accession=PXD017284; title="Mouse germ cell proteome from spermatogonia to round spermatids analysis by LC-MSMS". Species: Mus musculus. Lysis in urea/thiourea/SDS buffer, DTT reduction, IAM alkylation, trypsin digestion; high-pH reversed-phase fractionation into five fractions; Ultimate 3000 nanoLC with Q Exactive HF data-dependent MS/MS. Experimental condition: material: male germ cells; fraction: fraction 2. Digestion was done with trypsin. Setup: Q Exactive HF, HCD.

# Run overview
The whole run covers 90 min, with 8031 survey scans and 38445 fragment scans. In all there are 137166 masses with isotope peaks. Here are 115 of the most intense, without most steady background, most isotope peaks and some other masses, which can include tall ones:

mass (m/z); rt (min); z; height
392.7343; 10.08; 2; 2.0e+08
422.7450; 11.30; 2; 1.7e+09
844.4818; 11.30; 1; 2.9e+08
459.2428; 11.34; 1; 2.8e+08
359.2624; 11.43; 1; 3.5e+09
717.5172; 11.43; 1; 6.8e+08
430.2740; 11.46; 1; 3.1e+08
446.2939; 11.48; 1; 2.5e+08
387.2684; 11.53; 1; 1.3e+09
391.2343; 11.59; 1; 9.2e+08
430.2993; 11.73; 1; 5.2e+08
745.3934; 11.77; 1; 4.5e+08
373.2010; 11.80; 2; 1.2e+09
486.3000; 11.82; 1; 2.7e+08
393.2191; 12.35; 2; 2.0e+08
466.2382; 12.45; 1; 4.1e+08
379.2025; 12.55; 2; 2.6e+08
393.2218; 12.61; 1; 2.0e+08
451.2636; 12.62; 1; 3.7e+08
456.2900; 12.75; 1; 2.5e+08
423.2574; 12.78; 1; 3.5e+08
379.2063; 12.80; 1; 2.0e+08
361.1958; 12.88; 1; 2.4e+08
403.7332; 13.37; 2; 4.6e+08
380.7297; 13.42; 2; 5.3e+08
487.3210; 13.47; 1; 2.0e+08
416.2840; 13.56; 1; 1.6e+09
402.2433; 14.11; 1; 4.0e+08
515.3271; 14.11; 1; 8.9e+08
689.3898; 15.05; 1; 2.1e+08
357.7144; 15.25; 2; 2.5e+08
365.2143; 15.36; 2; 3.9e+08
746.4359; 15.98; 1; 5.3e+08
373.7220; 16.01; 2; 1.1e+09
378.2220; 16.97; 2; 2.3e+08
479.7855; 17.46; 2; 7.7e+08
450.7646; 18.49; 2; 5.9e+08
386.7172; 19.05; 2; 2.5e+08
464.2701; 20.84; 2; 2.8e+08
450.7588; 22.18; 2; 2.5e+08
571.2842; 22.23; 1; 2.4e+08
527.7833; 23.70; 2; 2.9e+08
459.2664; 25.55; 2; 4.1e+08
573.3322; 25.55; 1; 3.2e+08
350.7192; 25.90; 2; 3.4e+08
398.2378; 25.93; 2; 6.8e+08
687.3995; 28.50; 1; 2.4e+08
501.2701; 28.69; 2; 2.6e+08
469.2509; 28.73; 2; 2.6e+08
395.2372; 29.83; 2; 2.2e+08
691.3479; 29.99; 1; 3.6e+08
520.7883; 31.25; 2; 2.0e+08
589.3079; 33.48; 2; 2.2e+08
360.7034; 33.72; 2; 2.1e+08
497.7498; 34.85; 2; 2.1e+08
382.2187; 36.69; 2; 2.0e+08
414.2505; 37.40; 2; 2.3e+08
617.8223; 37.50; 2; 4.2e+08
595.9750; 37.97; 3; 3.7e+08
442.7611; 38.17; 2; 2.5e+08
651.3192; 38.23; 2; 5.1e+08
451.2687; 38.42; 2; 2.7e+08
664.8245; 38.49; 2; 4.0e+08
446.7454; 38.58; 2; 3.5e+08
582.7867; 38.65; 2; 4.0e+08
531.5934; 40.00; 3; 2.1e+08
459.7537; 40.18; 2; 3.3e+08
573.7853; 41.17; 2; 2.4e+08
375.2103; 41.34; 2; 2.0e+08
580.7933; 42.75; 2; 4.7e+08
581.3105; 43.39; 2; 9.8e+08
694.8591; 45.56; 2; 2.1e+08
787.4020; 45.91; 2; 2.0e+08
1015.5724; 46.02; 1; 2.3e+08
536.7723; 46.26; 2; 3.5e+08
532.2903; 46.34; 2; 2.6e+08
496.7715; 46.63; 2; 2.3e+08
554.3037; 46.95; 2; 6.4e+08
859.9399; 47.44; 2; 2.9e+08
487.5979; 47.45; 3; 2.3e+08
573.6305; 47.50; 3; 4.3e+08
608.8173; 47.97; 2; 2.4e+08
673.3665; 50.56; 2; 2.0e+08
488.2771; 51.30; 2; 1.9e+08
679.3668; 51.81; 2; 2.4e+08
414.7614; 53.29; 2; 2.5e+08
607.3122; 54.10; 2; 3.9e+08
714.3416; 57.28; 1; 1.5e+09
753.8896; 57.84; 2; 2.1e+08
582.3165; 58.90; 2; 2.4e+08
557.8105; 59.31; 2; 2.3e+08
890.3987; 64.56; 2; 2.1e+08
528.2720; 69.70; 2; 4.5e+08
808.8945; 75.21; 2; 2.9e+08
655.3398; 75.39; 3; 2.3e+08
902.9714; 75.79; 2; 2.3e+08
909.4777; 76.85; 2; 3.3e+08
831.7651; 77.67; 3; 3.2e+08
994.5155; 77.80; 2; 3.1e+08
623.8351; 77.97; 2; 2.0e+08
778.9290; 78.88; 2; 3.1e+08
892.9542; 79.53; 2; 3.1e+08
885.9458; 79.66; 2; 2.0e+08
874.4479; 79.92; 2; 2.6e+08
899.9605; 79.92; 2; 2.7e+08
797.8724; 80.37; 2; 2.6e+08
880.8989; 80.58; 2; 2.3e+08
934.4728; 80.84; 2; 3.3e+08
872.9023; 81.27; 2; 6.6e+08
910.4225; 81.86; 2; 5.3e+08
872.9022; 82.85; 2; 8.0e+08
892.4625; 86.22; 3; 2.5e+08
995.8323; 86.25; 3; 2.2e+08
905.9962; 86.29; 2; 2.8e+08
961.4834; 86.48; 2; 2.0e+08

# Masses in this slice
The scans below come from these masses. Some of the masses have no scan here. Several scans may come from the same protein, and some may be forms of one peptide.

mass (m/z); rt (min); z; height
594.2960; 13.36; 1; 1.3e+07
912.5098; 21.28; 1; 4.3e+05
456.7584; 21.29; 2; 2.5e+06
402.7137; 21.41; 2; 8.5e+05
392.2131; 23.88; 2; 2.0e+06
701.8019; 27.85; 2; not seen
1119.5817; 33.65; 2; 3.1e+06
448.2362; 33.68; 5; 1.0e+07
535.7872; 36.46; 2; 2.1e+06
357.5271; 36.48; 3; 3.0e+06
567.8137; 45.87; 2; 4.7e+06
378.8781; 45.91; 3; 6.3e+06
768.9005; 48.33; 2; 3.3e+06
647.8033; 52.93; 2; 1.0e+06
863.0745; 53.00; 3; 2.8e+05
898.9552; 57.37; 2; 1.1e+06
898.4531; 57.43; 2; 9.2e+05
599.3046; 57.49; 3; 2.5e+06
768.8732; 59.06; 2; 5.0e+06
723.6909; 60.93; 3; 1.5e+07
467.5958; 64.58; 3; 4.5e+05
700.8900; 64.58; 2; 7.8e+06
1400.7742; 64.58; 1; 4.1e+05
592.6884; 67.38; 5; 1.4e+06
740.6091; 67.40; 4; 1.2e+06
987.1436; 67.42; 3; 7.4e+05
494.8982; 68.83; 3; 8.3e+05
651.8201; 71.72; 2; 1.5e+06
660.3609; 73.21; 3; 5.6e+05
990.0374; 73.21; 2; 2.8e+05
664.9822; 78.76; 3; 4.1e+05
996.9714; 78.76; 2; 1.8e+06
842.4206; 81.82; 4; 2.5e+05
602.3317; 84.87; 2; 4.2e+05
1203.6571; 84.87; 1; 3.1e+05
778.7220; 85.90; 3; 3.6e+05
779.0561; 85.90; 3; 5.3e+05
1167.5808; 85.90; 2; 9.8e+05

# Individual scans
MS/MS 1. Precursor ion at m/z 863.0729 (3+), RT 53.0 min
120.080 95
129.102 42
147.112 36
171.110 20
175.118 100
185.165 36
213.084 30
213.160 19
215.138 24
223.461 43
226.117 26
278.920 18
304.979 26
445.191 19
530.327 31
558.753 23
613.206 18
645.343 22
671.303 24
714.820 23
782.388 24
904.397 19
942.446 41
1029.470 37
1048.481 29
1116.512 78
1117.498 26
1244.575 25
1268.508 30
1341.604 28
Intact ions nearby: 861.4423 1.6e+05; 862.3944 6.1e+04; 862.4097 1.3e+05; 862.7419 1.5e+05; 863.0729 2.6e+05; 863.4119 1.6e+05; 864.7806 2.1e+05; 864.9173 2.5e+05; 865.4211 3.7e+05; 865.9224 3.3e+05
Candidates:
1. ETFLHRPEFSPQSSC(cam)HDELLR at M+2 (confidence 90%)
Source protein: Zinc finger protein 318 (Znf318, Q99PP2)
Fragment ions:
120.080  imm F
175.118  y(1)
213.084  b(2)-H2O
226.117  internal PQ
530.327  y(4)
558.753  y(9)²⁺
645.343  y(5)
671.303  y(11)²⁺
714.820  y(12)²⁺
942.446  y(7)
1029.470  y(8)
1116.512  y(9)
1244.575  y(10)
1341.604  y(11)

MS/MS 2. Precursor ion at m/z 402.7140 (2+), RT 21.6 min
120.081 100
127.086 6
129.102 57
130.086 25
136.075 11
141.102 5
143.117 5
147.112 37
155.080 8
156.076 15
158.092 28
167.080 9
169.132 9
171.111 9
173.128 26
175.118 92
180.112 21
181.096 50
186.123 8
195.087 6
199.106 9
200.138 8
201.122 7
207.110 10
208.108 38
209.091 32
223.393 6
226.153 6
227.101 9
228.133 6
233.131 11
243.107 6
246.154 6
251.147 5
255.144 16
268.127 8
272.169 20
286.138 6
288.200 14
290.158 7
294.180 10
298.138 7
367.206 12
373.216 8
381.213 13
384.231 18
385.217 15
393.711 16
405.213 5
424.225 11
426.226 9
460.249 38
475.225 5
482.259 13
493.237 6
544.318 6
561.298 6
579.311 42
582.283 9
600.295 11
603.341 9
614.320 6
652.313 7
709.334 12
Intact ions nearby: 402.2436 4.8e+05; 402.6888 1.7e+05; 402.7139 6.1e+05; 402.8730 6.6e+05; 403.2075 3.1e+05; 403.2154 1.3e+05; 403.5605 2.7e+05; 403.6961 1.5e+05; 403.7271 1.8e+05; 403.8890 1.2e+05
Candidates:
1. QPPTSFK (confidence 99%)
Source protein: Tyrosyl-DNA phosphodiesterase 2 (Tdp2, Q9JJX7)
Fragment ions:
120.081  imm F
129.102  y(1)-H2O
130.086  y(1)-NH3
147.112  y(1)
208.108  b(2)-H2O
209.091  b(2)-NH3
268.127  internal PTS-H2O
286.138  internal PTS
290.158  y(5)²⁺
294.180  y(2)
381.213  y(3)
393.711  p-H2O²⁺
482.259  y(4)
493.237  b(5)-H2O
561.298  y(5)-H2O
579.311  y(5)

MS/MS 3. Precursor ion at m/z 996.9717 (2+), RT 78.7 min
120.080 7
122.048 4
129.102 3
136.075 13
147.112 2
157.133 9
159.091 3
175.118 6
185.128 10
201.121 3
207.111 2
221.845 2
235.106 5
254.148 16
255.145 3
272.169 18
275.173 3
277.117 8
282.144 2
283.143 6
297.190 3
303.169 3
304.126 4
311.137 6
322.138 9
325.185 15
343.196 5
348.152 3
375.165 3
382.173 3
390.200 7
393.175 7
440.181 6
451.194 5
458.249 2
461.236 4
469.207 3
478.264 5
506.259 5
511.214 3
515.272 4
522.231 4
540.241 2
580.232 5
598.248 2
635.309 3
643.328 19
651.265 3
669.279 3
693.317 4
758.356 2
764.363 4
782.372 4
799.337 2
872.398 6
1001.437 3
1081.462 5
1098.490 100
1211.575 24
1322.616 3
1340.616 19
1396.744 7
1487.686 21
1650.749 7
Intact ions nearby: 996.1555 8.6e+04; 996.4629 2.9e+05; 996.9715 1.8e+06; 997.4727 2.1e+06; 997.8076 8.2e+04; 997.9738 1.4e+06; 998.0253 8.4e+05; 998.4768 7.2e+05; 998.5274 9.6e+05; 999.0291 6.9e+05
Candidates:
1. ALSAYFELPENDQGWPR (confidence 99%)
Source protein: Tyrosyl-DNA phosphodiesterase 2 (Tdp2, Q9JJX7)
Fragment ions:
120.080  imm F
136.075  imm Y
157.133  a(2)
159.091  imm W
175.118  y(1)
185.128  b(2)
201.121  internal LS
207.111  internal AY-CO
235.106  internal AY
254.148  b(3)-H2O
255.145  y(2)-NH3
272.169  y(2)
277.117  internal FE
283.143  internal YF-CO
304.126  internal SAY-H2O
311.137  internal YF
322.138  internal SAY
325.185  b(4)-H2O
343.196  b(4)
382.173  internal AYF
390.200  internal FEL
440.181  internal YFE
458.249  y(3)
469.207  internal SAYF
478.264  a(5)
506.259  b(5)
511.214  internal AYFE
515.272  y(4)
643.328  y(5)
758.356  y(6)
764.363  b(7)-H2O
782.372  b(7)
872.398  y(7)
1001.437  y(8)
1081.462  y(9)-NH3
1098.490  y(9)
1211.575  y(10)
1322.616  y(11)-H2O
1340.616  y(11)
1487.686  y(12)
1650.749  y(13)

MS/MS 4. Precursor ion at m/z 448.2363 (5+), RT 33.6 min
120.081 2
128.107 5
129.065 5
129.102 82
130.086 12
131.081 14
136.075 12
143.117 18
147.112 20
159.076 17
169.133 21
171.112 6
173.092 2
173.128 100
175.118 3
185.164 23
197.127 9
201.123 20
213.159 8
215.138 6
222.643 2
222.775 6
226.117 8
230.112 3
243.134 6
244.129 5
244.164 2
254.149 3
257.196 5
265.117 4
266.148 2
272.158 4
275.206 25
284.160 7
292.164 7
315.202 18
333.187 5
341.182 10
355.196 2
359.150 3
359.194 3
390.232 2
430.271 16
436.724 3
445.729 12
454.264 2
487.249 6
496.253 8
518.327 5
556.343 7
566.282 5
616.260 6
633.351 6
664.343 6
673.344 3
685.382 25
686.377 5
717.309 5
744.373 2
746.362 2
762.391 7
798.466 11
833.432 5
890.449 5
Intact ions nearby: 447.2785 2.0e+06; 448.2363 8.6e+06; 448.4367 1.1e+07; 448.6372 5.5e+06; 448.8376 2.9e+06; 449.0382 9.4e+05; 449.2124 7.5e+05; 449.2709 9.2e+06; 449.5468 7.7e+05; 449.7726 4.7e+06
Candidates:
1. SLTGIEYKPVSATGAEDKDKK (confidence 99%)
Source protein: Bifunctional glutamate/proline--tRNA ligase (Eprs1, Q8CGC7)
Fragment ions:
129.065  internal GA
129.102  y(1)-H2O
130.086  y(1)-NH3
131.081  internal TG-CO
136.075  imm Y
143.117  internal GI-CO
147.112  y(1)
159.076  internal TG
169.133  internal PV-CO
171.112  internal GI
173.092  internal AT
173.128  a(2)
197.127  internal PV
201.123  b(2)
215.138  internal LT
230.112  internal ATG
243.134  internal IE
244.129  internal DK
254.149  internal LTG-H2O
257.196  y(2)-H2O
272.158  internal LTG
275.206  y(2)
284.160  b(3)-H2O
292.164  internal YK
341.182  b(4)-H2O
355.196  internal PVSA
359.194  b(4)
390.232  y(3)
436.724  y(8)-H2O²⁺
445.729  y(8)²⁺
454.264  b(5)-H2O
487.249  y(9)-H2O²⁺
496.253  y(9)²⁺
518.327  y(4)
566.282  y(11)-H2O²⁺
633.351  y(5)
664.343  y(13)-H2O²⁺
673.344  y(13)²⁺
746.362  b(7)-H2O
762.391  y(6)
833.432  y(7)
890.449  y(8)

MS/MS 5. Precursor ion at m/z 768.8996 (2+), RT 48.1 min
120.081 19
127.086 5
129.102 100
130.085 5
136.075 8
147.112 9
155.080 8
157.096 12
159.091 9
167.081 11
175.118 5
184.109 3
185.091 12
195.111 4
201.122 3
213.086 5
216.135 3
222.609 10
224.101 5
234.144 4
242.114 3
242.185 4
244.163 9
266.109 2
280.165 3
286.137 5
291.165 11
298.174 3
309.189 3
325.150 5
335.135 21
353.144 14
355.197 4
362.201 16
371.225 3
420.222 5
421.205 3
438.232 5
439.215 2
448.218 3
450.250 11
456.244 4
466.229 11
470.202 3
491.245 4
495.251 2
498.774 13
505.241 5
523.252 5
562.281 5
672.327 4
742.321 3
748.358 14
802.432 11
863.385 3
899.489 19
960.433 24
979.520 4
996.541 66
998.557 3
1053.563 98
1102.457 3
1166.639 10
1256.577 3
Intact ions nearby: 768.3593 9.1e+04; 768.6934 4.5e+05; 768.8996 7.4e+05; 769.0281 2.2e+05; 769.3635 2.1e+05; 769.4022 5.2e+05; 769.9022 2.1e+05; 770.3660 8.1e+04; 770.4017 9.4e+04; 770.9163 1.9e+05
Candidates:
1. EGPSLGPPPAASTLSR (confidence 90%)
Source protein: E3 ubiquitin-protein ligase BRE1B (Rnf40, Q3U319)
Fragment ions:
175.118  y(1)
224.101  internal GPS-H2O
242.114  internal GPS
266.109  b(3)-H2O
280.165  internal PSL-H2O
298.174  internal PSL
353.144  b(4)-H2O
355.197  internal GPSL
450.250  y(9)²⁺
466.229  b(5)-H2O
498.774  y(10)²⁺
523.252  b(6)-H2O
802.432  y(8)
899.489  y(9)
979.520  y(10)-NH3
996.541  y(10)
1053.563  y(11)
1166.639  y(12)

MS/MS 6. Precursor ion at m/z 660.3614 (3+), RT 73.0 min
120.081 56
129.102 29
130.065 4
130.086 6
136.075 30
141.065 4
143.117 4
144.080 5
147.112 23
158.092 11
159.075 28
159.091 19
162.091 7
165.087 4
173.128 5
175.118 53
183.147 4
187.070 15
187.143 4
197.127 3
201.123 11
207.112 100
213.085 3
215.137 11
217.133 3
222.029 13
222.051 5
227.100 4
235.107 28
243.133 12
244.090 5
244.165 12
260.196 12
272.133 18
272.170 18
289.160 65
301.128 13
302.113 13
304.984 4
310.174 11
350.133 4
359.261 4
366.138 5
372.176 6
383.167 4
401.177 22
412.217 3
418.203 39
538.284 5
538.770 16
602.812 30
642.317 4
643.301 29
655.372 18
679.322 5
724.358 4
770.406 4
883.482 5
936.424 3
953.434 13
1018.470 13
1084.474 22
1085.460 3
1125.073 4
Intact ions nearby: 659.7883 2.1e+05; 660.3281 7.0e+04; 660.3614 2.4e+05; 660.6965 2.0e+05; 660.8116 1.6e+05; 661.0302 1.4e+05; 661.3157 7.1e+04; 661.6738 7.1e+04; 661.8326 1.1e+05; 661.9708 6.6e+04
Candidates:
1. DAGQGLLTVQILDPEGKPK (confidence 85%)
Source protein: Filamin-C (Flnc, Q8VHX6)
Fragment ions:
129.102  y(1)-H2O
130.086  y(1)-NH3
147.112  y(1)
159.075  a(2)
187.070  b(2)
244.090  b(3)
244.165  y(2)
655.372  y(6)
770.406  y(7)
883.482  y(8)

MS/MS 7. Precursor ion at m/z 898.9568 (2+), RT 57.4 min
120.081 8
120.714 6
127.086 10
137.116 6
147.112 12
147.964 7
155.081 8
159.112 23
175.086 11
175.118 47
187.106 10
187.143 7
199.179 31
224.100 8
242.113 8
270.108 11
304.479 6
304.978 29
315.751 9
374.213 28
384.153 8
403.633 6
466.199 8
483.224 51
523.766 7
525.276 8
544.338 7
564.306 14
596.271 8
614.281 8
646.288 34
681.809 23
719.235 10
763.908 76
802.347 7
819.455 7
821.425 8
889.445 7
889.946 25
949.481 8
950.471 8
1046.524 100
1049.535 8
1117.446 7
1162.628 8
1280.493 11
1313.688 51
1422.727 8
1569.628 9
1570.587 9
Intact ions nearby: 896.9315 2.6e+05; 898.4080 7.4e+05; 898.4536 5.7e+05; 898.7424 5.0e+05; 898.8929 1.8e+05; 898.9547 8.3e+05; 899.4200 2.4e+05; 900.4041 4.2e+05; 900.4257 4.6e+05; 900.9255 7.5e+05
Candidates:
1. GPDGRPLQEVIMEQAR at M+1 (confidence 99%)
Source protein: Complex I intermediate-associated protein 30, mitochondrial (Ndufaf1, Q9CWX2)
Fragment ions:
127.086  a(2)
155.081  b(2)
175.118  y(1)
242.113  a(3)
270.108  b(3)
374.213  y(3)
466.199  b(5)-NH3
483.224  b(5)
525.276  b(10)²⁺
763.908  y(13)²⁺
821.425  b(8)
889.445  p-H2O²⁺
889.946  p-NH3²⁺
950.471  b(9)
1049.535  b(10)
1162.628  b(11)
1313.688  y(11)
1422.727  b(13)

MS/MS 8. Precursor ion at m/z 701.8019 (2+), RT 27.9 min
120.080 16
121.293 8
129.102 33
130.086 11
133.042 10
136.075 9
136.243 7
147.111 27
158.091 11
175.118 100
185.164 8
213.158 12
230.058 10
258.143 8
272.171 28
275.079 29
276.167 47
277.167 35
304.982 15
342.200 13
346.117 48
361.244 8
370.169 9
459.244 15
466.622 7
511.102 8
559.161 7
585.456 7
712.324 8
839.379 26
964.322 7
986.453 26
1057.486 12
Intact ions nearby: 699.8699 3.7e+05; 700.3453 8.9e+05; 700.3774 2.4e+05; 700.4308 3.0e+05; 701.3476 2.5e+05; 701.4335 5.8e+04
Candidates:
1. C(cam)NAAFGAHDFHR (confidence 99%)
Source protein: E3 ubiquitin-protein ligase BRE1B (Rnf40, Q3U319)
Fragment ions:
120.080  imm F
133.042  a(1)
158.091  y(1)-NH3
175.118  y(1)
275.079  b(2)
346.117  b(3)
459.244  y(3)
839.379  y(7)
986.453  y(8)
1057.486  y(9)

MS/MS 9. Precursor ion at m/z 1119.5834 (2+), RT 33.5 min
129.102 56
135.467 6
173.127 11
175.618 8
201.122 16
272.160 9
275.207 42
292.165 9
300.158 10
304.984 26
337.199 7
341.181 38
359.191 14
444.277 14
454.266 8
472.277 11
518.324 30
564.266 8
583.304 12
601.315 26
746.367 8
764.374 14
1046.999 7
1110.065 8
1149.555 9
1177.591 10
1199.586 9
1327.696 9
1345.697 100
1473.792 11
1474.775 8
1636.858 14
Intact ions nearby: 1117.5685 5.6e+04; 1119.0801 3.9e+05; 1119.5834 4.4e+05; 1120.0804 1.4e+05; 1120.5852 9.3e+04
Candidates:
1. SLTGIEYKPVSATGAEDKDKK at M+1 (confidence 90%)
Source protein: Bifunctional glutamate/proline--tRNA ligase (Eprs1, Q8CGC7)
Fragment ions:
129.102  y(1)-H2O
173.127  a(2)
201.122  b(2)
272.160  internal LTG
275.207  y(2)
292.165  internal YK
341.181  b(4)-H2O
359.191  b(4)
444.277  a(5)
454.266  b(5)-H2O
472.277  b(5)
518.324  y(4)
583.304  b(6)-H2O
601.315  b(6)
746.367  b(7)-H2O
764.374  b(7)
1110.065  p-H2O²⁺
1149.555  y(11)
1327.696  y(13)-H2O
1345.697  y(13)
1473.792  y(14)
1636.858  y(15)

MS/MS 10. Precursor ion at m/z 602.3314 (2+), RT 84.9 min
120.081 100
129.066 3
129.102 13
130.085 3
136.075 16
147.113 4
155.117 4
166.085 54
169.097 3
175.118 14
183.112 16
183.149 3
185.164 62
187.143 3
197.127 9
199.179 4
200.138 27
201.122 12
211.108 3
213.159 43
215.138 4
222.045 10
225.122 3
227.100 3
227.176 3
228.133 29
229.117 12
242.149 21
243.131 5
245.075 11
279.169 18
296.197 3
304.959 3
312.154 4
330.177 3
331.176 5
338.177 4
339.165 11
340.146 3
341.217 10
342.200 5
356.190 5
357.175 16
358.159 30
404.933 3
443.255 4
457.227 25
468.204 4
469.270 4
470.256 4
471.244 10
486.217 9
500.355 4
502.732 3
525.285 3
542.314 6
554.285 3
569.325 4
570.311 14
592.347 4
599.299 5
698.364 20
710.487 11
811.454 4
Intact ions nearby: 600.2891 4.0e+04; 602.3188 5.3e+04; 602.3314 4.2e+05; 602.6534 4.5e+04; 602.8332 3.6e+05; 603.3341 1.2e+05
Candidates:
1. VLEDIQLNLF (confidence 99%)
Source protein: Bifunctional glutamate/proline--tRNA ligase (Eprs1, Q8CGC7)
Fragment ions:
120.081  imm F
166.085  y(1)
185.164  a(2)
200.138  internal LN-CO
201.122  internal DI-CO
213.159  b(2)
215.138  internal LE-CO
225.122  internal LE-H2O
228.133  internal LN
229.117  internal DI
242.149  internal IQ
243.131  internal LE
245.075  internal ED
279.169  y(2)
340.146  internal LED-H2O
341.217  internal LNL
342.200  b(3)
356.190  internal QLN
357.175  internal DIQ
358.159  internal LED
457.227  b(4)
470.256  internal DIQL
471.244  internal LEDI
486.217  internal EDIQ
542.314  a(5)
570.311  b(5)
698.364  b(6)
811.454  b(7)

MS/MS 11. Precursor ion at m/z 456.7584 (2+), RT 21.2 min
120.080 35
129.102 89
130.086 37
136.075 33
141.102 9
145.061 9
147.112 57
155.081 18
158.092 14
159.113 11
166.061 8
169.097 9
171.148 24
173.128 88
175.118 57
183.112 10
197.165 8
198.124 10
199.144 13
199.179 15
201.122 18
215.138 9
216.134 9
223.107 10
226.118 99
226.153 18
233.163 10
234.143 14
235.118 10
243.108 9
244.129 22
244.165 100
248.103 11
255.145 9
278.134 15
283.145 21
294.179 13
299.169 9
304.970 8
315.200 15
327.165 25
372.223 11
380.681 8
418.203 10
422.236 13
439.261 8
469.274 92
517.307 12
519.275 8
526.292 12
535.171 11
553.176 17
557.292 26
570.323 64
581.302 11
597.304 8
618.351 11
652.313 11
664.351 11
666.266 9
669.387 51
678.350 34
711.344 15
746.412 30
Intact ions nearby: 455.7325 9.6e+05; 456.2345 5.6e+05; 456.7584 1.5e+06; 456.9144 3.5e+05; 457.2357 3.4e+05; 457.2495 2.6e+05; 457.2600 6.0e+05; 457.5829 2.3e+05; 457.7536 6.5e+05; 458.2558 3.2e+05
Candidates:
1. GSVVTPGAPK (confidence 99%)
Source protein: Zinc finger protein 318 (Znf318, Q99PP2)
Fragment ions:
129.102  y(1)-H2O
130.086  y(1)-NH3
145.061  b(2)
147.112  y(1)
216.134  a(3)
226.118  b(3)-H2O
226.153  y(2)-H2O
244.129  b(3)
244.165  y(2)
315.200  y(3)
327.165  internal TPGA
372.223  y(4)
469.274  y(5)
570.323  y(6)
669.387  y(7)

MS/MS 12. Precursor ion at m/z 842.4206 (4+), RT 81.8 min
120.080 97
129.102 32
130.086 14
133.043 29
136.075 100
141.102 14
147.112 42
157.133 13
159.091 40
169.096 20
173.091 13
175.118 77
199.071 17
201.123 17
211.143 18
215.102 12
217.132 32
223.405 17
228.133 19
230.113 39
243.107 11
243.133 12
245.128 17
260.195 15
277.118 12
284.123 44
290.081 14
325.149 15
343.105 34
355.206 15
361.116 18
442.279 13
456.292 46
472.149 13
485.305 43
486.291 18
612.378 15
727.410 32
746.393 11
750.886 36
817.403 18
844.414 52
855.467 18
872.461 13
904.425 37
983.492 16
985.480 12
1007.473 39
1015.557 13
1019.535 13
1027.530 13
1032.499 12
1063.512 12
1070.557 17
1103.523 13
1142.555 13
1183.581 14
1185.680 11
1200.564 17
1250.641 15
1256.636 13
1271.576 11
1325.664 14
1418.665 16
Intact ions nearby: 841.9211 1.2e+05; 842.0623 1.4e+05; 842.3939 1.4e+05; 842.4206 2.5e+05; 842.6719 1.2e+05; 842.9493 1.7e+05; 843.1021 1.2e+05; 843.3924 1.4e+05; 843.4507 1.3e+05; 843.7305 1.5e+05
Candidates:
1. LDDKDLPSVPPLELSVPADYPAQSPMWIDR at M+2 (confidence 60%)
Source protein: Mediator of RNA polymerase II transcription subunit 15 (Med15, Q924H2), if the peptide is right
Fragment ions:
136.075  imm Y
159.091  imm W
175.118  y(1)
201.123  a(2)
284.123  internal PAD
817.403  y(6)
904.425  y(7)
983.492  b(9)
1032.499  y(8)
1063.512  b(10)-NH3
1103.523  y(9)
1200.564  y(10)

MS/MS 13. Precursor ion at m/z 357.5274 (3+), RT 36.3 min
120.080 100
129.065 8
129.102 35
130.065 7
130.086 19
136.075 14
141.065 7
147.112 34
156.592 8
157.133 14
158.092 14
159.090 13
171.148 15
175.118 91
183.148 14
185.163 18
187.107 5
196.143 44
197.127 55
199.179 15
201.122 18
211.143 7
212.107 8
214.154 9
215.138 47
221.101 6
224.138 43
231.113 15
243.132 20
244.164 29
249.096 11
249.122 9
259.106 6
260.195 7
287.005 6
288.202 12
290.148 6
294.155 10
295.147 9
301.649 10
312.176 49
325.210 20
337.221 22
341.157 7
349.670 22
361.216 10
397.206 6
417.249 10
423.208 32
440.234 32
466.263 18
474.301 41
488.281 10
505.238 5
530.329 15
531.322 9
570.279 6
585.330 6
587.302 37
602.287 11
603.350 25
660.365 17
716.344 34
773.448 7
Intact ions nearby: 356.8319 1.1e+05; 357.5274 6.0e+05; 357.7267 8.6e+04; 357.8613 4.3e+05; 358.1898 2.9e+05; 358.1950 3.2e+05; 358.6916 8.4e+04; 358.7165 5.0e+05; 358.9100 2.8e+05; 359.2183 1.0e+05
Candidates:
1. QLIEFQHR (confidence 99%)
Source protein: Protein Hook homolog 1 (Hook1, Q8BIL5)
Fragment ions:
120.080  imm F
156.592  y(2)²⁺
158.092  y(1)-NH3
175.118  y(1)
212.107  y(3)-NH3²⁺
214.154  a(2)
215.138  internal IE-CO
224.138  b(2)-H2O
243.132  internal IE
294.155  y(4)²⁺
295.147  y(2)-NH3
312.176  y(2)
337.221  b(3)-H2O
349.670  y(5)-H2O²⁺
423.208  y(3)-NH3
440.234  y(3)
466.263  b(4)-H2O
570.279  y(4)-NH3
587.302  y(4)
716.344  y(5)

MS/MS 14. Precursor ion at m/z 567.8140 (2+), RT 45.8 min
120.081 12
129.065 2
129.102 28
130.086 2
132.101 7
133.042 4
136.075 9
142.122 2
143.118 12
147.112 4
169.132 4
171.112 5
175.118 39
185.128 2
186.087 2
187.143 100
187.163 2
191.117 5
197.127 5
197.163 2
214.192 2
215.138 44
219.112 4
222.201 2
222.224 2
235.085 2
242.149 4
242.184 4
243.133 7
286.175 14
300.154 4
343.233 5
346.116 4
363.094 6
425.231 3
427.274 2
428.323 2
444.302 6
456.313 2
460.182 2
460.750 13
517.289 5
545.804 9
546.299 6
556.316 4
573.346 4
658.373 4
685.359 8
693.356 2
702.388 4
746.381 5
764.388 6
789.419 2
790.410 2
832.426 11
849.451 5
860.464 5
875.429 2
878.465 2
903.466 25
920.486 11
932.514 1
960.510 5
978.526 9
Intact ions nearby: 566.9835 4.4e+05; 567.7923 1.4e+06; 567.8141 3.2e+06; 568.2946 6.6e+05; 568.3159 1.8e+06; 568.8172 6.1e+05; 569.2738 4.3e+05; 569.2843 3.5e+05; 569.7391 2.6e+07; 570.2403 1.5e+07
Candidates:
1. TLAFEELRR (confidence 99%)
Source protein: Eukaryotic translation initiation factor 4 gamma 1 (Eif4g1, Q6NZJ6)
Fragment ions:
120.081  imm F
175.118  y(1)
185.128  internal LA
187.143  a(2)
191.117  internal AF-CO
197.127  b(2)-H2O
215.138  b(2)
219.112  internal AF
243.133  internal EL
286.175  b(3)
425.231  y(6)²⁺
427.274  y(3)-NH3
444.302  y(3)
460.750  y(7)²⁺
517.289  y(8)²⁺
556.316  y(4)-NH3
573.346  y(4)
685.359  y(5)-NH3
702.388  y(5)
832.426  y(6)-NH3
849.451  y(6)
903.466  y(7)-NH3
920.486  y(7)
932.514  a(8)
960.510  b(8)

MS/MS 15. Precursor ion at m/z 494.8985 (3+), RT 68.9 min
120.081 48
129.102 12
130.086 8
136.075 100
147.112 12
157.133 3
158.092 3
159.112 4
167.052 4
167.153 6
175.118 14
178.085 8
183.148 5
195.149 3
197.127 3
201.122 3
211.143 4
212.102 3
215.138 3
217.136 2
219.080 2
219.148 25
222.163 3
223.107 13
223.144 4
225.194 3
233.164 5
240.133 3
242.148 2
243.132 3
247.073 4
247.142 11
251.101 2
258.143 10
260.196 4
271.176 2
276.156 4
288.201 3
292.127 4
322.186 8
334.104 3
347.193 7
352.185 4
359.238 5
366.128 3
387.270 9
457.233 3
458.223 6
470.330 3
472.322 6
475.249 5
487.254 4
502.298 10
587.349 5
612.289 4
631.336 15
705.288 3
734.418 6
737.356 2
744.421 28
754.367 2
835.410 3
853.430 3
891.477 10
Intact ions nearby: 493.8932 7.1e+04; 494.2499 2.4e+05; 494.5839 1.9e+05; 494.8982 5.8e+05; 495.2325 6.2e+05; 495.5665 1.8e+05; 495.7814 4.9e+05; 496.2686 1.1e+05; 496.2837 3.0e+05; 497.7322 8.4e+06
Candidates: unidentified

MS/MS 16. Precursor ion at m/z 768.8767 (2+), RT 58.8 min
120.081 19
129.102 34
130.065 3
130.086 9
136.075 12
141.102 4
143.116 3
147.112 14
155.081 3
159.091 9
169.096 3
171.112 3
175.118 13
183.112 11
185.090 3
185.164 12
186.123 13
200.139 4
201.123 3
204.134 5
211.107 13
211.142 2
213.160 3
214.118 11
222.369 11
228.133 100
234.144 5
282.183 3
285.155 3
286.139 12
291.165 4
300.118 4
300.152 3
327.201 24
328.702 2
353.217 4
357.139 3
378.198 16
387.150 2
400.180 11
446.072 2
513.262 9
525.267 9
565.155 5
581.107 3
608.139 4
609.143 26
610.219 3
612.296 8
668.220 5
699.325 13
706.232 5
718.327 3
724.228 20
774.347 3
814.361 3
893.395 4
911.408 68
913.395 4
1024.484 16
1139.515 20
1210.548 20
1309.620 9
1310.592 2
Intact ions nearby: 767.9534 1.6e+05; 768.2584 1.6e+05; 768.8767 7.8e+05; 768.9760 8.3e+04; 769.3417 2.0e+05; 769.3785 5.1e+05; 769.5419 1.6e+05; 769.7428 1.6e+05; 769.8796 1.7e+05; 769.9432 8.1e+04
Candidates:
1. INVADLPDSSFSSGK (confidence 99%)
Source protein: Friend virus susceptibility protein 1 (Fv1, P70213)
Fragment ions:
120.081  imm F
129.102  y(1)-H2O
130.086  y(1)-NH3
143.116  internal VA-CO
147.112  y(1)
171.112  internal VA
186.123  y(2)-H2O
200.139  a(2)
204.134  y(2)
211.107  b(2)-NH3
211.142  internal LP
214.118  internal NV
228.133  b(2)
285.155  internal NVA
286.139  internal VAD
291.165  y(3)
300.118  internal PDS
300.152  internal ADL
327.201  b(3)
378.198  y(4)
387.150  internal PDSS
400.180  internal NVAD
513.262  b(5)
525.267  y(5)
612.296  y(6)
699.325  y(7)
814.361  y(8)
893.395  y(9)-H2O
911.408  y(9)
1024.484  y(10)
1139.515  y(11)
1210.548  y(12)
1309.620  y(13)

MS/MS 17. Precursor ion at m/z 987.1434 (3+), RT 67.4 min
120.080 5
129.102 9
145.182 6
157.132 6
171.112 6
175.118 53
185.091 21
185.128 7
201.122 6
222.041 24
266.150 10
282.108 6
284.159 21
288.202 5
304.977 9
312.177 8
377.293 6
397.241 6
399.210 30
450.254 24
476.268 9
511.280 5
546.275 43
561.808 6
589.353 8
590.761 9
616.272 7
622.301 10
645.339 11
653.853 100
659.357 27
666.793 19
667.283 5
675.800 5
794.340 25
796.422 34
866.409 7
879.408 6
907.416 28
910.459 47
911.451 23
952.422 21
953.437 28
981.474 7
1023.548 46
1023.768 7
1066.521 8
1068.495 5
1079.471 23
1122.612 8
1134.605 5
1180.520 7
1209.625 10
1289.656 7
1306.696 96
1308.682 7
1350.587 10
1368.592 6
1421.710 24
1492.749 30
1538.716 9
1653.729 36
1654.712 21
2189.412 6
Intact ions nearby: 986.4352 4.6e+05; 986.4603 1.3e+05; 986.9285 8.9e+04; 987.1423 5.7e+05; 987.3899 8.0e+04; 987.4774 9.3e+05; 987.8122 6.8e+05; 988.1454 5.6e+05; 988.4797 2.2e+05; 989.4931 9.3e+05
Candidates:
1. IAQNDHDLGDTSTVADPSVINHLFSHR (confidence 99%)
Source protein: Acetyl-coenzyme A synthetase, cytoplasmic (Acss2, Q9QXG4)
Fragment ions:
120.080  imm F
157.132  a(2)
171.112  internal LG
175.118  y(1)
185.091  internal PS
185.128  b(2)
201.122  internal TV
266.150  internal PSV-H2O
284.159  internal PSV
312.177  y(2)
397.241  internal PSVI
399.210  y(3)
546.275  y(4)
561.808  y(9)²⁺
590.761  b(11)²⁺
645.339  y(11)-NH3²⁺
653.853  y(11)²⁺
659.357  y(5)
675.800  b(13)-H2O²⁺
794.340  b(7)
796.422  y(6)
907.416  b(8)
910.459  y(7)
981.474  p-NH3³⁺
1023.548  y(8)
1079.471  b(10)
1122.612  y(9)
1180.520  b(11)
1209.625  y(10)
1289.656  y(11)-NH3
1306.696  y(11)
1350.587  b(13)-H2O
1368.592  b(13)
1421.710  y(12)
1492.749  y(13)
1538.716  b(15)
1653.729  b(16)

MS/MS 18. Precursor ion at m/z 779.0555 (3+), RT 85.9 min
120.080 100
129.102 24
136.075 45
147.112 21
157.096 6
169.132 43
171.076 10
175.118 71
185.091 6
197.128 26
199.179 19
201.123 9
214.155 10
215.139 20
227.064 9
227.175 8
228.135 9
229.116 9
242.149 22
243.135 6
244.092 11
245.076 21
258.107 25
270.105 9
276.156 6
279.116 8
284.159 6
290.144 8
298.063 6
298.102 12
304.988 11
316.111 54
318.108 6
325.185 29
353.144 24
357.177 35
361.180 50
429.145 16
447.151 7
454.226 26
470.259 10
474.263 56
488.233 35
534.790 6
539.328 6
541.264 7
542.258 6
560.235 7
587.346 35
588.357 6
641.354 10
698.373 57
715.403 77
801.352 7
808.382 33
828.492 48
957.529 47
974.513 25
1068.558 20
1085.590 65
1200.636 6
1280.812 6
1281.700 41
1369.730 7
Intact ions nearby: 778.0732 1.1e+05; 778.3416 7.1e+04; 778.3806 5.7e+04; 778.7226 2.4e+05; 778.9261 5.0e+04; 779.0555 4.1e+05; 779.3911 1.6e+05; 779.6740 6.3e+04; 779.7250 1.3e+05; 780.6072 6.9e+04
Candidates:
1. EDAMLTSAFSPVQEIQLLADR at M+1 (confidence 99%)
Source protein: Spermatogenesis- and oogenesis-specific basic helix-loop-helix-containing protein 2 (Sohlh2, Q9D489)
Fragment ions:
120.080  imm F
157.096  internal SP-CO
169.132  internal PV-CO
175.118  y(1)
185.091  internal SP
197.128  internal PV
199.179  internal LL-CO
214.155  internal IQ-CO
215.139  internal LT
227.064  b(2)-H2O
227.175  internal LL
228.135  internal VQ
242.149  internal IQ
245.076  b(2)
258.107  internal QE
284.159  internal SPV
290.144  y(2)
298.102  b(3)-H2O
316.111  b(3)
318.108  internal DAM
325.185  internal PVQ
357.177  internal VQE
361.180  y(3)
429.145  b(4)-H2O
447.151  b(4)
454.226  internal PVQE
470.259  y(8)-H2O²⁺
474.263  y(4)
534.790  y(9)-NH3²⁺
560.235  b(5)
587.346  y(5)
641.354  y(11)²⁺
698.373  y(6)-NH3
715.403  y(6)
828.492  y(7)
957.529  y(8)
1068.558  y(9)-NH3
1085.590  y(9)
1281.700  y(11)

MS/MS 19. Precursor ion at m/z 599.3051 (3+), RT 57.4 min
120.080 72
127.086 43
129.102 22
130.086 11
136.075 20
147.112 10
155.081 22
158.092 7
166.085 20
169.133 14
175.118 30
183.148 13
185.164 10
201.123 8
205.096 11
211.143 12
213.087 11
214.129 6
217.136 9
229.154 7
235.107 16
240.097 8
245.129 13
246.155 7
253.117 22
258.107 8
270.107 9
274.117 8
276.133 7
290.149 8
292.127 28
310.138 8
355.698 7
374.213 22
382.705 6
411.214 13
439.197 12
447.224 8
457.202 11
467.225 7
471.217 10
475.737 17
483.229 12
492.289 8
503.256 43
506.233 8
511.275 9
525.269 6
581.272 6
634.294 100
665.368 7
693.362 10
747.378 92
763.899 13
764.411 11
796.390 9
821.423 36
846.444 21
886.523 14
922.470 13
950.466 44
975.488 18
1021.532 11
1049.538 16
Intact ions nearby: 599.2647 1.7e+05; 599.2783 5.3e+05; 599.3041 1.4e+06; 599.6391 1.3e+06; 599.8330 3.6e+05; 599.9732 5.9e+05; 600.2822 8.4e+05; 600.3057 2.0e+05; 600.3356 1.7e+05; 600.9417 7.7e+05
Candidates:
1. GPDGRPLQEVIMEQAR (confidence 99%)
Source protein: Complex I intermediate-associated protein 30, mitochondrial (Ndufaf1, Q9CWX2)
Fragment ions:
127.086  a(2)
155.081  b(2)
158.092  y(1)-NH3
175.118  y(1)
183.148  internal PL-CO
211.143  internal PL
213.087  internal PD
214.129  internal GR
217.136  internal IM-CO
240.097  internal QE-H2O
245.129  internal IM
246.155  y(2)
258.107  internal QE
270.107  b(3)
374.213  y(3)
411.214  b(8)²⁺
467.225  b(9)-NH3²⁺
475.737  b(9)²⁺
483.229  b(5)
503.256  y(4)
525.269  b(10)²⁺
634.294  y(5)
665.368  a(7)
693.362  b(7)
747.378  y(6)
763.899  y(13)²⁺
821.423  b(8)
846.444  y(7)
922.470  a(9)
950.466  b(9)
975.488  y(8)
1021.532  a(10)
1049.538  b(10)

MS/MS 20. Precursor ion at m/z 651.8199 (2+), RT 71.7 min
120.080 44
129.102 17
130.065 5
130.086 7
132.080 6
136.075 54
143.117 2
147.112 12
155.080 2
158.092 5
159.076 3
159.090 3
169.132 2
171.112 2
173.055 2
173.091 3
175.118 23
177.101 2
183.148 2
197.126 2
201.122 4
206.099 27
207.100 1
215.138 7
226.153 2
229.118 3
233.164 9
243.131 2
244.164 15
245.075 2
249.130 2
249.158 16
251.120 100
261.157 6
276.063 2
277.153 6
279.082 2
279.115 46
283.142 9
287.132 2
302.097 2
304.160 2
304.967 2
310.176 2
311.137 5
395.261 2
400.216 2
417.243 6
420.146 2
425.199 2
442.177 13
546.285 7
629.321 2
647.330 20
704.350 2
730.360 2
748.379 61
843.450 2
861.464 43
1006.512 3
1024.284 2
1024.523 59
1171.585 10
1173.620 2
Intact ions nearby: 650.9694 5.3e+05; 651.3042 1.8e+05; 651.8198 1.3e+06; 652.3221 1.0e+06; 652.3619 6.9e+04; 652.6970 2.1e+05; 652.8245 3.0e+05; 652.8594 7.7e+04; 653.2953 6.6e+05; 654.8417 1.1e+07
Candidates:
1. MFYLTTELER (confidence 99%)
Source protein: Zinc finger protein 318 (Znf318, Q99PP2)
Fragment ions:
120.080  imm F
136.075  imm Y
158.092  y(1)-NH3
175.118  y(1)
197.126  internal LT-H2O
215.138  internal LT
243.131  internal EL
249.158  internal YL-CO
251.120  a(2)
277.153  internal YL
279.115  b(2)
283.142  internal FY-CO
287.132  y(2)-NH3
304.160  y(2)
311.137  internal FY
400.216  y(3)-NH3
417.243  y(3)
442.177  b(3)
546.285  y(4)
629.321  y(5)-H2O
647.330  y(5)
748.379  y(6)
843.450  y(7)-H2O
861.464  y(7)
1006.512  y(8)-H2O
1024.523  y(8)
1171.585  y(9)

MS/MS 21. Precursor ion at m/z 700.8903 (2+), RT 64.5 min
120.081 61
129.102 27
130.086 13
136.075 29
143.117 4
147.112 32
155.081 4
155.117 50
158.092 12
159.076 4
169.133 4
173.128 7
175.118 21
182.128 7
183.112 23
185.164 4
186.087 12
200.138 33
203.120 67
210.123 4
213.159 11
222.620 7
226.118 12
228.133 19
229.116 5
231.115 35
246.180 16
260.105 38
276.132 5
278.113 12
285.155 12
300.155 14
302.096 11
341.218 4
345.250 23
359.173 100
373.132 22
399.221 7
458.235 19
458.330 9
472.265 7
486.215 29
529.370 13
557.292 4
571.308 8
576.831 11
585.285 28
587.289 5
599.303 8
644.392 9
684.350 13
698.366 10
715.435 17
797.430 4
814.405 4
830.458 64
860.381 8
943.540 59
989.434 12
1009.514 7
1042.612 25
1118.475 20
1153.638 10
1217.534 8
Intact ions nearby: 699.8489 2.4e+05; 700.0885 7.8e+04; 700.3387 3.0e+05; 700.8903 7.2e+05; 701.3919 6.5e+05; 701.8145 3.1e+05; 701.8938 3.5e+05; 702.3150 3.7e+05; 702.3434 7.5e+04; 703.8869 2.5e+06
Candidates:
1. VMQVLN(deam)ADAIVVK (confidence 99%)
Source protein: Staphylococcal nuclease domain-containing protein 1 (Snd1, Q78PY7)
Fragment ions:
129.102  y(1)-H2O
130.086  y(1)-NH3
147.112  y(1)
185.164  internal VL-CO
200.138  internal QV-CO
203.120  a(2)
213.159  internal VL
228.133  internal QV
229.116  internal LN(deam)
231.115  b(2)
246.180  y(2)
260.105  internal MQ
300.155  internal LN(deam)A
302.096  internal N(deam)AD
341.218  internal QVL
345.250  y(3)
359.173  b(3)
373.132  internal N(deam)ADA
399.221  internal VLN(deam)A
458.235  b(4)
458.330  y(4)
472.265  y(9)²⁺
529.370  y(5)
576.831  y(11)-H2O²⁺
644.392  y(6)
715.435  y(7)
830.458  y(8)
943.540  y(9)
1042.612  y(10)
1153.638  y(11)-NH3

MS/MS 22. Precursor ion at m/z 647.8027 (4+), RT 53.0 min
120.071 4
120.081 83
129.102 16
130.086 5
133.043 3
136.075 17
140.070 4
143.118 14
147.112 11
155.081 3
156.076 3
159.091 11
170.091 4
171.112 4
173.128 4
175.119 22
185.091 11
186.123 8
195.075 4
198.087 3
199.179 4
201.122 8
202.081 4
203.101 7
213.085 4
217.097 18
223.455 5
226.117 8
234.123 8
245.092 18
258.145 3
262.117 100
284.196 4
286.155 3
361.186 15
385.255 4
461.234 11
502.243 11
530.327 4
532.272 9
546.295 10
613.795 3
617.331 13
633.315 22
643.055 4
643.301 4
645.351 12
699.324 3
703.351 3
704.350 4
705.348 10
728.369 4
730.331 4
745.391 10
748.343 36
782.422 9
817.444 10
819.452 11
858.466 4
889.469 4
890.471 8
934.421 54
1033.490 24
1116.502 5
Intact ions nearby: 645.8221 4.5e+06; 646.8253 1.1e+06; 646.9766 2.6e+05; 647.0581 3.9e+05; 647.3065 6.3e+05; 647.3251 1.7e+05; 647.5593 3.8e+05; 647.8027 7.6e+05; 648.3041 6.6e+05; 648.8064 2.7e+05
Candidates:
1. ETFLHRPEFSPQ(deam)SSC(cam)HDELLR at M+2 (confidence 60%)
2. ETFLHRPEFSPQSSC(cam)HDELLR at M+3 (confidence 10%)
Either deamidation, or the instrument picked a heavier isotope.
Source protein: Zinc finger protein 318 (Znf318, Q99PP2), if the peptide is right
Fragment ions (first sequence):
120.081  imm F
133.043  imm C(cam)
175.119  y(1)
203.101  a(2)
213.085  b(2)-H2O
530.327  y(4)
613.795  b(10)-H2O²⁺
643.055  p-NH3⁴⁺
643.301  p-NH3⁴⁺ isotope
645.351  y(5)
699.324  y(17)³⁺
782.422  y(6)
1116.502  y(9)

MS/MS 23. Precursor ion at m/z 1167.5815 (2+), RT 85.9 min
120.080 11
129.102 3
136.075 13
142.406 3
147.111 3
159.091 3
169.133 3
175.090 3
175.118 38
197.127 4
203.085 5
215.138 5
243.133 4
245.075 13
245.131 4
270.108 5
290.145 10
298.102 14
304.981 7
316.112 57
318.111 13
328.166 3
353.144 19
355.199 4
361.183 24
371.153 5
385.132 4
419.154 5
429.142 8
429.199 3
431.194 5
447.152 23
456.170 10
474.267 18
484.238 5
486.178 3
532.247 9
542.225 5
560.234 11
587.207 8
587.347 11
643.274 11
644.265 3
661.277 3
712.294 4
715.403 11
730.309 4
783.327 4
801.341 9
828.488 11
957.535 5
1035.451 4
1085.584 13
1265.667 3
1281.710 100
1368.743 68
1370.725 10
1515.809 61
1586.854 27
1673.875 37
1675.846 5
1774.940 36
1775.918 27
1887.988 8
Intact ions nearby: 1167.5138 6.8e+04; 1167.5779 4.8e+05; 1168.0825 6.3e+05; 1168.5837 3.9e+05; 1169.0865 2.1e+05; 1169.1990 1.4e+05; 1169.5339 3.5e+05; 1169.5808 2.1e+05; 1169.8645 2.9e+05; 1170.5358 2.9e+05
Candidates:
1. EDAMLTSAFSPVQEIQLLADR (confidence 99%)
Source protein: Spermatogenesis- and oogenesis-specific basic helix-loop-helix-containing protein 2 (Sohlh2, Q9D489)
Fragment ions:
120.080  imm F
169.133  internal PV-CO
175.090  internal AM-CO
175.118  y(1)
197.127  internal PV
203.085  internal AM
215.138  internal LT
243.133  internal EI
245.075  b(2)
245.131  internal ML
290.145  y(2)
298.102  b(3)-H2O
316.112  b(3)
318.111  internal DAM
361.183  y(3)
419.154  a(4)
429.142  b(4)-H2O
431.194  internal DAML
447.152  b(4)
474.267  y(4)
542.225  b(5)-H2O
560.234  b(5)
587.347  y(5)
643.274  b(6)-H2O
661.277  b(6)
715.403  y(6)
730.309  b(7)-H2O
801.341  b(8)-H2O
828.488  y(7)
957.535  y(8)
1035.451  b(10)-H2O
1085.584  y(9)
1281.710  y(11)
1368.743  y(12)
1515.809  y(13)
1586.854  y(14)
1673.875  y(15)
1774.940  y(16)
1887.988  y(17)

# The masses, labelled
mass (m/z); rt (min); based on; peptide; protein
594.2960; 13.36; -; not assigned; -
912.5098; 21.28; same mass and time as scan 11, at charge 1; GSVVTPGAPK; Znf318
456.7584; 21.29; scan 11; GSVVTPGAPK; Znf318
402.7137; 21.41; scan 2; QPPTSFK; Tdp2
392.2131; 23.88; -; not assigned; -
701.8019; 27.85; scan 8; C(cam)NAAFGAHDFHR; Rnf40
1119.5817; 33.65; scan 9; SLTGIEYKPVSATGAEDKDKK at M+1; Eprs1
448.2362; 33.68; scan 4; SLTGIEYKPVSATGAEDKDKK; Eprs1
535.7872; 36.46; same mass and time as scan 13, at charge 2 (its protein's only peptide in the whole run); QLIEFQHR; Hook1 (rests on one peptide)
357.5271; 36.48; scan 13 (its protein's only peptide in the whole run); QLIEFQHR; Hook1 (rests on one peptide)
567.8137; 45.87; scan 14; TLAFEELRR; Eif4g1
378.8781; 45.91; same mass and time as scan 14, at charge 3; TLAFEELRR; Eif4g1
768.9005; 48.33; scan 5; EGPSLGPPPAASTLSR; Rnf40
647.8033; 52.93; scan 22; ETFLHRPEFSPQ(deam)SSC(cam)HDELLR at M+2 (uncertain); Znf318, if the peptide is right
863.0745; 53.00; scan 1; ETFLHRPEFSPQSSC(cam)HDELLR at M+2; Znf318
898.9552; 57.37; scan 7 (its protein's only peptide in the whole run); GPDGRPLQEVIMEQAR at M+1; Ndufaf1 (rests on one peptide)
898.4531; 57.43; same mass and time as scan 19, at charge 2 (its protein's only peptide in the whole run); GPDGRPLQEVIMEQAR; Ndufaf1 (rests on one peptide)
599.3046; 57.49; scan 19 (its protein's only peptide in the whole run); GPDGRPLQEVIMEQAR; Ndufaf1 (rests on one peptide)
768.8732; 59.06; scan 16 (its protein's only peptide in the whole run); INVADLPDSSFSSGK; Fv1 (rests on one peptide)
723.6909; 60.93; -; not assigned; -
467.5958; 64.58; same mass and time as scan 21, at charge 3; VMQVLN(deam)ADAIVVK; Snd1
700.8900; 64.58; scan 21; VMQVLN(deam)ADAIVVK; Snd1
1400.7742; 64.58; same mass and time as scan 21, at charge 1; VMQVLN(deam)ADAIVVK; Snd1
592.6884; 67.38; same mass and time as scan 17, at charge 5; IAQNDHDLGDTSTVADPSVINHLFSHR; Acss2
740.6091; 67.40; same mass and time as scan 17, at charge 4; IAQNDHDLGDTSTVADPSVINHLFSHR; Acss2
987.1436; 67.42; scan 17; IAQNDHDLGDTSTVADPSVINHLFSHR; Acss2
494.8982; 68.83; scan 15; not assigned; -
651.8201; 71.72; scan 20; MFYLTTELER; Znf318
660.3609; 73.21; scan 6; DAGQGLLTVQILDPEGKPK; Flnc
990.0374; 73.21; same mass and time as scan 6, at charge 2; DAGQGLLTVQILDPEGKPK; Flnc
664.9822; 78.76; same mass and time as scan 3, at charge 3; ALSAYFELPENDQGWPR; Tdp2
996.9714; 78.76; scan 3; ALSAYFELPENDQGWPR; Tdp2
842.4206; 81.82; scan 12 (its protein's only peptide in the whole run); LDDKDLPSVPPLELSVPADYPAQSPMWIDR at M+2 (uncertain); Med15, if the peptide is right (rests on one peptide)
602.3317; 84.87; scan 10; VLEDIQLNLF; Eprs1
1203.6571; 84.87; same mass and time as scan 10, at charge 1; VLEDIQLNLF; Eprs1
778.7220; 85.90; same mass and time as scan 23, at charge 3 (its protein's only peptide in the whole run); EDAMLTSAFSPVQEIQLLADR; Sohlh2 (rests on one peptide)
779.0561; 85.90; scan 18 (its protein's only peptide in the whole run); EDAMLTSAFSPVQEIQLLADR at M+1; Sohlh2 (rests on one peptide)
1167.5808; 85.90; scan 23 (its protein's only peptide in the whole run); EDAMLTSAFSPVQEIQLLADR; Sohlh2 (rests on one peptide)

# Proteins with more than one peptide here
- Scans 1, 11 and 20: 3 peptides of Zinc finger protein 318 (Znf318, Q99PP2). These scans cover residues 260-280, 932-941 and 1313-1322 of its 2237 residues. Scan 22 may belong here too.
- Scans 2 and 3: 2 peptides of Tyrosyl-DNA phosphodiesterase 2 (Tdp2, Q9JJX7). These scans cover residues 68-91 of its 370 residues.
- Scans 4, 9 and 10: 2 peptides of Bifunctional glutamate/proline--tRNA ligase (Eprs1, Q8CGC7). These scans cover residues 944-964 and 1404-1413 of its 1512 residues.
- Scans 5 and 8: 2 peptides of E3 ubiquitin-protein ligase BRE1B (Rnf40, Q3U319). These scans cover residues 618-633 and 986-997 of its 1001 residues.